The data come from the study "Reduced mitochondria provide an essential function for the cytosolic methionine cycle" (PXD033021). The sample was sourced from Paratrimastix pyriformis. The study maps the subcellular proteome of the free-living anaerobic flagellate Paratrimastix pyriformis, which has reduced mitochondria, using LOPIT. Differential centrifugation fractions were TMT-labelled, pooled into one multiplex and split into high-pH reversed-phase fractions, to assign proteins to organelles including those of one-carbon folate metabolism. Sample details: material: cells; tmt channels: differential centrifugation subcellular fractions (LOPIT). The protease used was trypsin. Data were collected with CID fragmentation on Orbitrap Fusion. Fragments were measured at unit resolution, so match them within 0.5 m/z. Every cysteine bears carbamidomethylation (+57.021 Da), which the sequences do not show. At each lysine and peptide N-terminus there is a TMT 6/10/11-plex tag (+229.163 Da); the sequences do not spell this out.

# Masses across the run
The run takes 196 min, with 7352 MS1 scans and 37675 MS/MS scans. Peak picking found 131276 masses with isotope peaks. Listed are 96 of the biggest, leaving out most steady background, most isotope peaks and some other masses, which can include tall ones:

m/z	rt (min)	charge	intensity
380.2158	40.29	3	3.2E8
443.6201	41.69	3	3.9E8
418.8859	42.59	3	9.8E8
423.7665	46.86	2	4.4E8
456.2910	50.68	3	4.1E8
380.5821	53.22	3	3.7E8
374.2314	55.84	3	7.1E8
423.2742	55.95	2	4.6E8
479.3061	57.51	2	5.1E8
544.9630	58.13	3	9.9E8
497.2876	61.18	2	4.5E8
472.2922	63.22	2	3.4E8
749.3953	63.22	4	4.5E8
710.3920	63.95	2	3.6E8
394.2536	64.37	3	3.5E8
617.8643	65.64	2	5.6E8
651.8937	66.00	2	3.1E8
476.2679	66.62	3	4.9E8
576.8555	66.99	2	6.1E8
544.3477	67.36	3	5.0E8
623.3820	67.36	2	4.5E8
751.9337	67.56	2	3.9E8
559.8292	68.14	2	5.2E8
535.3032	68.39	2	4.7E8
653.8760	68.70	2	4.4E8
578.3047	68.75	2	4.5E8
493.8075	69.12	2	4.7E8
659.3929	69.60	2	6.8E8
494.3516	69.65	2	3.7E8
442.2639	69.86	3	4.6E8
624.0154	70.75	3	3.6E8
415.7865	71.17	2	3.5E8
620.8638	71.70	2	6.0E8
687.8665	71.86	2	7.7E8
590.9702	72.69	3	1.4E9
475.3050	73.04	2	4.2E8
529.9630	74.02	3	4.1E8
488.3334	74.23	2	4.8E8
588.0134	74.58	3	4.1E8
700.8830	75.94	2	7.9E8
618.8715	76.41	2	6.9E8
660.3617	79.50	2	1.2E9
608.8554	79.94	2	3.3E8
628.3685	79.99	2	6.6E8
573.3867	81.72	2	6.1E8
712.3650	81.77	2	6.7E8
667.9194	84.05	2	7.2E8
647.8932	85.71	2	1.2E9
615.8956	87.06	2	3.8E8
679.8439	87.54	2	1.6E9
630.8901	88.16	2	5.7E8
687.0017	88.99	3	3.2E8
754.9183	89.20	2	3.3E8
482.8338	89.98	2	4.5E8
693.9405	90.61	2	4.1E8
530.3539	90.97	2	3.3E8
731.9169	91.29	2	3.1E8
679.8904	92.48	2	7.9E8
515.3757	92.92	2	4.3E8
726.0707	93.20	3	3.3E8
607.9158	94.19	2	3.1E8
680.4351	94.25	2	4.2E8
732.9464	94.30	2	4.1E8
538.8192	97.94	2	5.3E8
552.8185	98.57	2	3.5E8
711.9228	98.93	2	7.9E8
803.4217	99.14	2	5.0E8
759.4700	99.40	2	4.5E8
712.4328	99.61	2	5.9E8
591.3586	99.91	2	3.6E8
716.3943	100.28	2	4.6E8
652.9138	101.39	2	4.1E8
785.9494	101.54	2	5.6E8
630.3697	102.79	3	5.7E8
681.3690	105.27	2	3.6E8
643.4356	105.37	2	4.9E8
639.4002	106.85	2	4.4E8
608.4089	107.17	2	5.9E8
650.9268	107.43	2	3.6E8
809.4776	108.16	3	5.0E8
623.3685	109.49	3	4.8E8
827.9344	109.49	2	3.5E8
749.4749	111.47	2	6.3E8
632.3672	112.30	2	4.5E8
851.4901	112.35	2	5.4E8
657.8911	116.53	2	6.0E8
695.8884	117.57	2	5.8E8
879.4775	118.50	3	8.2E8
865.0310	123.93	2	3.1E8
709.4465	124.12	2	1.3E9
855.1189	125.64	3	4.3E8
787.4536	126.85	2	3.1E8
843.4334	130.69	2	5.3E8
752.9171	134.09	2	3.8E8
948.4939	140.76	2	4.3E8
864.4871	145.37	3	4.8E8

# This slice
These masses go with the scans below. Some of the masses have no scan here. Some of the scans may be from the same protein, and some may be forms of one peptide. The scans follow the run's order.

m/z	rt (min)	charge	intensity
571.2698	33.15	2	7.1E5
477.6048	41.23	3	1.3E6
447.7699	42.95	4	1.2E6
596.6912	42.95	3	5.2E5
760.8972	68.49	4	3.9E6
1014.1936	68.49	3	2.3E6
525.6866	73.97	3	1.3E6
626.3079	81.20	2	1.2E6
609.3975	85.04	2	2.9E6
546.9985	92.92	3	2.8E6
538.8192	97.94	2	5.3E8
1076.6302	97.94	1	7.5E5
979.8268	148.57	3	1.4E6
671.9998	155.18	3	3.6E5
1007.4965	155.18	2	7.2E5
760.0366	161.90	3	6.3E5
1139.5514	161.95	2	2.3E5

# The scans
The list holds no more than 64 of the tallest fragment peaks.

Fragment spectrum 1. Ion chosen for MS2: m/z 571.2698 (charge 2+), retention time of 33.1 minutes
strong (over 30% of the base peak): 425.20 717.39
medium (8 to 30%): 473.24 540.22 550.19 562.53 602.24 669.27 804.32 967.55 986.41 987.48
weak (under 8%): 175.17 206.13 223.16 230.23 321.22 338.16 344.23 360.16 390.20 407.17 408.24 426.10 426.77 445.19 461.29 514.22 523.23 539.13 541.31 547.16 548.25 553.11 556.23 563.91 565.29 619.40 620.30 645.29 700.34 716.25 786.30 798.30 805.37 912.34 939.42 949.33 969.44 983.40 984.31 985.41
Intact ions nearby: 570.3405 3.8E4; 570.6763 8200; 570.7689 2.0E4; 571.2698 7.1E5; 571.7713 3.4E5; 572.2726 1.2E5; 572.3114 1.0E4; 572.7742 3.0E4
Best hit: NEEDSYR, very strong, 99%
Peak assignments: 175.17 (y1); 338.16 (y2); 344.23 (b1); 425.20 (y3); 426.10 (y3 isotope); 445.19 (a2); 473.24 (b2); 540.22 (y4); 541.31 (y4 isotope); 562.53 (precursor-H2O++); 602.24 (b3); 669.27 (y5); 717.39 (b4); 786.30 (b5-H2O); 798.30 (y6); 804.32 (b5); 805.37 (b5 isotope); 939.42 (a6); 949.33 (b6-H2O); 967.55 (b6)

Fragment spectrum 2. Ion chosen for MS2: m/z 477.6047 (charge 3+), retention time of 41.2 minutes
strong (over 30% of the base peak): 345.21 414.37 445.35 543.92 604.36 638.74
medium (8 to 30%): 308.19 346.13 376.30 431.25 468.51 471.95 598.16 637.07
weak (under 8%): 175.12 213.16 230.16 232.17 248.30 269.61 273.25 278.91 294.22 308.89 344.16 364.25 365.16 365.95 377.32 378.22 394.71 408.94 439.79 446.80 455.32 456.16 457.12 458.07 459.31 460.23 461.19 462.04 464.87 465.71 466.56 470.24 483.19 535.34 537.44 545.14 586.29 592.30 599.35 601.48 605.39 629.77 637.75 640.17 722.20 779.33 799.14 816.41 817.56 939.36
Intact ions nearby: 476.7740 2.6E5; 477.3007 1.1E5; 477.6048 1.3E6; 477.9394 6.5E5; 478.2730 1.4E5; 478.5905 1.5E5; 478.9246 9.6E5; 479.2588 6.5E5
Best hit: DNRPDEVK, weak, 55%
Peak assignments: 308.19 (b3++); 345.21 (b1); 376.30 (y1); 377.32 (y1 isotope); 408.94 (y5++); 414.37 (b5++); 431.25 (a2); 471.95 (precursor-H2O+++); 543.92 (y7++); 598.16 (b3-NH3); 599.35 (b3-NH3 isotope); 604.36 (y3); 605.39 (y3 isotope); 816.41 (y5); 817.56 (y5 isotope)

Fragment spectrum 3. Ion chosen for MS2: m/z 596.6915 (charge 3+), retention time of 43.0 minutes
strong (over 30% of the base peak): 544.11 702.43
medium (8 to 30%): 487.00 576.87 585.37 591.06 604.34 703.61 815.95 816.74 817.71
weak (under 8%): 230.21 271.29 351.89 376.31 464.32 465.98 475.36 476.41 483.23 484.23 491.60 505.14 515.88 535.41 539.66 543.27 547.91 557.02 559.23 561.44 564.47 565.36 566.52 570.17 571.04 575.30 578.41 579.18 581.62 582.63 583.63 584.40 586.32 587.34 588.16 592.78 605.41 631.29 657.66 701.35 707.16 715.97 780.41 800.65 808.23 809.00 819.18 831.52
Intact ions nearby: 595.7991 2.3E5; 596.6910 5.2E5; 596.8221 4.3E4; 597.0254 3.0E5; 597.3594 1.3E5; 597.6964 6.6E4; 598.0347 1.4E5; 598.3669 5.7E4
Best hit: KDNRPDEVK, very strong, 99%
Peak assignments: 376.31 (y1); 475.36 (y2); 487.00 (y6++ or b4++); 544.11 (y7++); 591.06 (precursor-H2O+++); 604.34 (y3); 605.41 (y3 isotope); 657.66 (b7++); 702.43 (b2); 703.61 (b2 isotope)

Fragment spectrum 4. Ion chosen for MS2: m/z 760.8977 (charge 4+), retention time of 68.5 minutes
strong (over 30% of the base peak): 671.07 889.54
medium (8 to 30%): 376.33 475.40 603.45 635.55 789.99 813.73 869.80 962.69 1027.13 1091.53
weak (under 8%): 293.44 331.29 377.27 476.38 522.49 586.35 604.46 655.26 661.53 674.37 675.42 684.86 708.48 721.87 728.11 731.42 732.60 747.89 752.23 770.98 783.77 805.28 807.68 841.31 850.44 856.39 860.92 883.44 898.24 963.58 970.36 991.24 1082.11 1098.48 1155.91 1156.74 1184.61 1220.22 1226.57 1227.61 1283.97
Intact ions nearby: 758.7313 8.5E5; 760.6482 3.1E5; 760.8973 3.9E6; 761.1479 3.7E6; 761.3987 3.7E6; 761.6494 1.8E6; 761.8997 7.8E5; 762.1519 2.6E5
Best hit: TPEKEPEAPGNEGEGAEEGAQVK, very strong, 99%
Peak assignments: 331.29 (b1); 376.33 (y1); 377.27 (y1 isotope); 475.40 (y2); 476.38 (y2 isotope); 522.49 (b5++); 603.45 (y3); 604.46 (y3 isotope); 635.55 (b7++); 671.07 (b8++); 674.37 (y4); 675.42 (y4 isotope); 731.42 (y5); 732.60 (y5 isotope); 805.28 (b11++); 869.80 (b12++); 962.69 (b14++); 1091.53 (b17++)

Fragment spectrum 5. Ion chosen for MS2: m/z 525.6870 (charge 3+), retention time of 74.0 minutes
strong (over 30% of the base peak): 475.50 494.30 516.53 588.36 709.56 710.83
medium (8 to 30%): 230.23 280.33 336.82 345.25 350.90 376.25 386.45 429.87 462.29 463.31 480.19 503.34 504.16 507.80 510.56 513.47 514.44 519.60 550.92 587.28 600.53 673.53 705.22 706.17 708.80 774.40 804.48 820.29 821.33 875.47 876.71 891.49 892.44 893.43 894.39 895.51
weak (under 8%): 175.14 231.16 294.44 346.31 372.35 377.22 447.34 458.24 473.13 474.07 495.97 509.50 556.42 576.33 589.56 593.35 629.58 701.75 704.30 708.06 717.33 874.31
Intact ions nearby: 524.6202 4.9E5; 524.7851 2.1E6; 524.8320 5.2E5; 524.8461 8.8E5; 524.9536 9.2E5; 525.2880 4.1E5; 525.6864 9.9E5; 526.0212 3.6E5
Best hit: KIASEIVK, very strong, 99%
Peak assignments: 376.25 (y1); 377.22 (y1 isotope); 386.45 (b3++); 429.87 (b4++); 458.24 (y2-NH3); 475.50 (y2); 494.30 (b5++); 519.60 (precursor-H2O+++); 550.92 (b6++); 587.28 (b1); 588.36 (y3); 600.53 (b7++); 717.33 (y4); 804.48 (y5); 875.47 (y6)

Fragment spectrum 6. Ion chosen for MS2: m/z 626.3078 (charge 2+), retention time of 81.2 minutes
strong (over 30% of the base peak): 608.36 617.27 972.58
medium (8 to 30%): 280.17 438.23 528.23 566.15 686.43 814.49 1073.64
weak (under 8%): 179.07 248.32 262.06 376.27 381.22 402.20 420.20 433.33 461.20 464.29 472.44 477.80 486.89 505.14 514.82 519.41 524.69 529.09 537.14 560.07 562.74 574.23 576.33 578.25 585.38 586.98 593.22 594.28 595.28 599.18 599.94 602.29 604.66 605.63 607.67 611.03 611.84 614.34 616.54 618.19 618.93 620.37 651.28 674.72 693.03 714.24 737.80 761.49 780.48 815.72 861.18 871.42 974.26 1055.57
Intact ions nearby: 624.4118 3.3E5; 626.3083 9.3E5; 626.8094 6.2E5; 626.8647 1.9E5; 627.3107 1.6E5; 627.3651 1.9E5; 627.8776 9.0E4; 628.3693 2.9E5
Best hit: IEDVQGTTC, very strong, 99%
Peak assignments: 179.07 (y1); 262.06 (y2-H2O); 280.17 (y2); 420.20 (y4-H2O); 438.23 (y4); 472.44 (b2); 566.15 (y5); 617.27 (precursor-H2O++); 686.43 (b4); 814.49 (b5); 871.42 (b6); 972.58 (b7); 1073.64 (b8)

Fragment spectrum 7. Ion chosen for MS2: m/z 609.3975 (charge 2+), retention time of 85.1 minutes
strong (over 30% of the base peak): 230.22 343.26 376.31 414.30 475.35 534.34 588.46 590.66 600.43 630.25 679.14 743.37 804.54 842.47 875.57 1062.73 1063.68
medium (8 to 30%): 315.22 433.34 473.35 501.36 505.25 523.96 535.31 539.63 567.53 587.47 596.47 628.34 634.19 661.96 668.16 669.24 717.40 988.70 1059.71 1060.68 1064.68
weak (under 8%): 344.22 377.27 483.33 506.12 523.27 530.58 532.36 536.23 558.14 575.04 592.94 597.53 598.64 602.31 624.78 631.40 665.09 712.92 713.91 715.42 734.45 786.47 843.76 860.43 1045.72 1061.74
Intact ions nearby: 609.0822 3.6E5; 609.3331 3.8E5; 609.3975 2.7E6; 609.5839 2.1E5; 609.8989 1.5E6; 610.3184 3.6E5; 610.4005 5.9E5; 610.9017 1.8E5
Against scan 5, the neutral mass is about 357.26 Da lighter. Recurring here: scan 5's y1, y2, y3, y4, y5 and y6.
Best hit: IASEIVK, very strong, 99%
Peak assignments: 315.22 (a1); 343.26 (b1); 376.31 (y1); 377.27 (y1 isotope); 414.30 (b2); 473.35 (a3); 475.35 (y2); 483.33 (b3-H2O); 501.36 (b3); 588.46 (y3); 600.43 (precursor-H2O++); 602.31 (a4); 630.25 (b4); 631.40 (b4 isotope); 715.42 (a5); 717.40 (y4); 743.37 (b5); 786.47 (y5-H2O); 804.54 (y5); 842.47 (b6); 875.57 (y6)

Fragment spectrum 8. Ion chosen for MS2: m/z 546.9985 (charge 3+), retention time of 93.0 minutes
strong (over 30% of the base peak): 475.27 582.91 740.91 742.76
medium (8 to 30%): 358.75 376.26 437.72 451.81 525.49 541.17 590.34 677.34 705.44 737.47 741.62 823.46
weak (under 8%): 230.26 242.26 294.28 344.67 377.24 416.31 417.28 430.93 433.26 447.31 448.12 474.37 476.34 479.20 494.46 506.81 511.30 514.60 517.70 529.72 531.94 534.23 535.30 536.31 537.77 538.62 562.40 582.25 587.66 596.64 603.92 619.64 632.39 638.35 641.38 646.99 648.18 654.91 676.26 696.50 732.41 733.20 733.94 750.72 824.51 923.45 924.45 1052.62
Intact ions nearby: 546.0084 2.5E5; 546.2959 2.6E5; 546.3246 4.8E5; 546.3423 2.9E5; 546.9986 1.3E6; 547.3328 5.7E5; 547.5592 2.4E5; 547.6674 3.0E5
Best hit: KEWFDVK, very strong, 99%
Peak assignments: 358.75 (b2++); 376.26 (y1); 377.24 (y1 isotope); 451.81 (b3++); 475.27 (y2); 476.34 (y2 isotope); 525.49 (b4++); 541.17 (precursor-H2O+++); 582.91 (b5++); 590.34 (y3); 632.39 (b6++); 737.47 (y4); 923.45 (y5); 924.45 (y5 isotope); 1052.62 (y6)

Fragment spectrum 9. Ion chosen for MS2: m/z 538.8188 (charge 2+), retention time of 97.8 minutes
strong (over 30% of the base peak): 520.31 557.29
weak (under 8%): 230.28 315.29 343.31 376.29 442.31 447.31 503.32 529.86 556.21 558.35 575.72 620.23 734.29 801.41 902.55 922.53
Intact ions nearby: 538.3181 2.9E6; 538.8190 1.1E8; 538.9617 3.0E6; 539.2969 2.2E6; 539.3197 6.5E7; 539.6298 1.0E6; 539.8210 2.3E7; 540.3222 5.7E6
Best hit: IVDPFTR, very strong, 99%
Peak assignments: 315.29 (a1); 442.31 (b2); 520.31 (y4); 557.29 (b3); 558.35 (b3 isotope); 801.41 (b5); 902.55 (b6)

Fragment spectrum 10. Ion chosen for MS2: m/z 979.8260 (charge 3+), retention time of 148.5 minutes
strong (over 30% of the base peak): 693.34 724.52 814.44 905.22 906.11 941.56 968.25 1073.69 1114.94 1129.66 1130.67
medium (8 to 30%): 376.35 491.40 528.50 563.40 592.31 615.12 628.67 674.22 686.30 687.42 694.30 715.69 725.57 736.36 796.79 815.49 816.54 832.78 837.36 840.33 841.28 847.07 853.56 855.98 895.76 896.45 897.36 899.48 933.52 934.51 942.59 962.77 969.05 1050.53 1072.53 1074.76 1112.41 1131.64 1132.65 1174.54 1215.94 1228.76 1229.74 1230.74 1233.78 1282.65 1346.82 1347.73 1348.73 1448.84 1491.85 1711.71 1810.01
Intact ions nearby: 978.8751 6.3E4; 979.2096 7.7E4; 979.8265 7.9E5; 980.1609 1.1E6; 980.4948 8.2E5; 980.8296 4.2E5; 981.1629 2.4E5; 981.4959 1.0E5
Best hit: IEDVQGTTCLTN[Deamidated]FVGMTFTTDK, weak, 45%; IEDVQ[Deamidated]GTTCLTNFVGMTFTTDK, very weak, 35%
Peak assignments (top candidate): 376.35 (y1); 491.40 (y2); 592.31 (y3); 615.12 (y9++); 686.30 (b4); 687.42 (b4 isotope); 693.34 (y4); 694.30 (y4 isotope); 715.69 (b11-H2O++); 724.52 (b11++); 796.79 (y12++); 814.44 (b5); 815.49 (b5 isotope); 840.33 (y5); 905.22 (b14++); 941.56 (y6); 942.59 (y6 isotope); 1072.53 (y7); 1073.69 (b8); 1074.76 (b8 isotope); 1129.66 (y8); 1228.76 (y9); 1233.78 (y20++ or b9); 1346.82 (b10); 1347.73 (b10 isotope)

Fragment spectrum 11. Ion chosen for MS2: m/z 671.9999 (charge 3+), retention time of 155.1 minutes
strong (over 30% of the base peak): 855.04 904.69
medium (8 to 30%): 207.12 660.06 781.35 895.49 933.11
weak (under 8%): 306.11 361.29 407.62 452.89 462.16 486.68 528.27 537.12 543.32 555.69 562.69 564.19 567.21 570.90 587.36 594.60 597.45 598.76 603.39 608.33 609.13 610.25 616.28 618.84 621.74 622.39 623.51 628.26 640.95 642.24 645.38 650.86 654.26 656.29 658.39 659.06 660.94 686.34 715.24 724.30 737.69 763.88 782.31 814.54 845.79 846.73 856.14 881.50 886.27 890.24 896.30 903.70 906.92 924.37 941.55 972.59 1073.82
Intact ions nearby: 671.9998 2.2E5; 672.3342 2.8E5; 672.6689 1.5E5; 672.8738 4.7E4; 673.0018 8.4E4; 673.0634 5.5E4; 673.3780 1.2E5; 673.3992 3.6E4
Compared with scan 6, this peptide measures about 762.38 Da heavier. Recurring here: scan 6's b4 and b5. Shifted by that mass: scan 6's y1 to 941.55 (y8 here).
Best hit: IEDVQGTTCLTNFVGM, strong, 90%
Peak assignments: 207.12 (y2); 567.21 (y5); 686.34 (b4); 781.35 (y7); 782.31 (y7 isotope); 814.54 (b5); 855.04 (b13++); 895.49 (b14-H2O++); 904.69 (b14++); 933.11 (b15++); 941.55 (y8)

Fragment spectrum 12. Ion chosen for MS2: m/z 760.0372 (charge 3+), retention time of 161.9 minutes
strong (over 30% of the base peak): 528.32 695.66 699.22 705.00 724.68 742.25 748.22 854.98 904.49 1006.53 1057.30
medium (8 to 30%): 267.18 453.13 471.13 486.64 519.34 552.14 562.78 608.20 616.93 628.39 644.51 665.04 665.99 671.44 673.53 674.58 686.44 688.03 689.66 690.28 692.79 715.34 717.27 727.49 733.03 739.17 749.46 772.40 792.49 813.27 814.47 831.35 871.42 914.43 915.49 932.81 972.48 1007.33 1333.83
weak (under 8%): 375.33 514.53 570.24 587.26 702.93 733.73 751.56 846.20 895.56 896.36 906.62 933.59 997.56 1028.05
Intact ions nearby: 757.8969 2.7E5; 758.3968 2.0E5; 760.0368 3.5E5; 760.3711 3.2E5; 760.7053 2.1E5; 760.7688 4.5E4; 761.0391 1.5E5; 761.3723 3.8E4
Compared with scan 11, this peptide measures about 264.11 Da heavier. The peaks in common include scan 11's b4, b5, b13++ and b14++. Moved by the same mass: that scan's y2 to 471.13 (y4 here), y5 to 831.35 (y7 here).
Best hit: IEDVQGTTCLTNFVGM[Oxidation]TF, very strong, 99%
Peak assignments: 267.18 (y2); 453.13 (y4-H2O); 471.13 (y4); 514.53 (y9-H2O++); 570.24 (y5); 587.26 (b3); 665.04 (b10-H2O++); 686.44 (b4); 715.34 (b11-H2O++); 717.27 (y6); 724.68 (b11++); 772.40 (b12-H2O++); 813.27 (y7-H2O); 814.47 (b5); 831.35 (y7); 854.98 (b13++); 871.42 (b6); 895.56 (b14-H2O++); 904.49 (b14++); 914.43 (y8-H2O); 915.49 (y8-H2O isotope); 972.48 (b7); 997.56 (b16-H2O++); 1006.53 (b16++); 1057.30 (b17++)

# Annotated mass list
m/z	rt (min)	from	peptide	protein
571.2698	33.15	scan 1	NEEDSYR	Small ribosomal subunit protein eS1 (A0ABQ9YMN6)
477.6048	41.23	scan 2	DNRPDEVK (uncertain)	Uncharacterized protein (A0ABQ8UU16), if the peptide is right
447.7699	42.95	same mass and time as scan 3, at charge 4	KDNRPDEVK	Uncharacterized protein (A0ABQ8UU16)
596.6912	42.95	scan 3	KDNRPDEVK	Uncharacterized protein (A0ABQ8UU16)
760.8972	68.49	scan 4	TPEKEPEAPGNEGEGAEEGAQVK	Uncharacterized protein (A0ABQ8UU16)
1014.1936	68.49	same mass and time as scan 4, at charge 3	TPEKEPEAPGNEGEGAEEGAQVK	Uncharacterized protein (A0ABQ8UU16)
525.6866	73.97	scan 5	KIASEIVK	Small ribosomal subunit protein eS1 (A0ABQ9YMN6)
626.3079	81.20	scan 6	IEDVQGTTC	Small ribosomal subunit protein eS1 (A0ABQ9YMN6)
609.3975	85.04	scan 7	IASEIVK	Small ribosomal subunit protein eS1 (A0ABQ9YMN6)
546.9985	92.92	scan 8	KEWFDVK	Small ribosomal subunit protein eS1 (A0ABQ9YMN6)
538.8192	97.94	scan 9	IVDPFTR	Small ribosomal subunit protein eS1 (A0ABQ9YMN6)
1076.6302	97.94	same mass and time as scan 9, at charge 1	IVDPFTR	Small ribosomal subunit protein eS1 (A0ABQ9YMN6)
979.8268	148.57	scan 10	IEDVQGTTCLTN[Deamidated]FVGMTFTTDK (only a guess)	Small ribosomal subunit protein eS1 (A0ABQ9YMN6), if the peptide is right
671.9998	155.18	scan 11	IEDVQGTTCLTNFVGM	Small ribosomal subunit protein eS1 (A0ABQ9YMN6)
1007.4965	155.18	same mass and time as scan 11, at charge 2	IEDVQGTTCLTNFVGM	Small ribosomal subunit protein eS1 (A0ABQ9YMN6)
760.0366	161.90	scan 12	IEDVQGTTCLTNFVGM[Oxidation]TF	Small ribosomal subunit protein eS1 (A0ABQ9YMN6)
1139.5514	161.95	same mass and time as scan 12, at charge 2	IEDVQGTTCLTNFVGM[Oxidation]TF	Small ribosomal subunit protein eS1 (A0ABQ9YMN6)

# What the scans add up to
- Scans 1, 5, 6, 7, 8, 9, 11 and 12: 8 peptides of Small ribosomal subunit protein eS1 (PAPYR_7899, A0ABQ9YMN6). These scans cover residues 21-34, 56-63, 77-83 and 89-106 of its 265 residues. Scan 10 may belong here too.
- Scans 3 and 4: 2 peptides of Uncharacterized protein (PAPYR_2668, A0ABQ8UU16). These scans cover residues 21-43 and 59-67 of its 359 residues. Scan 2 may belong here too.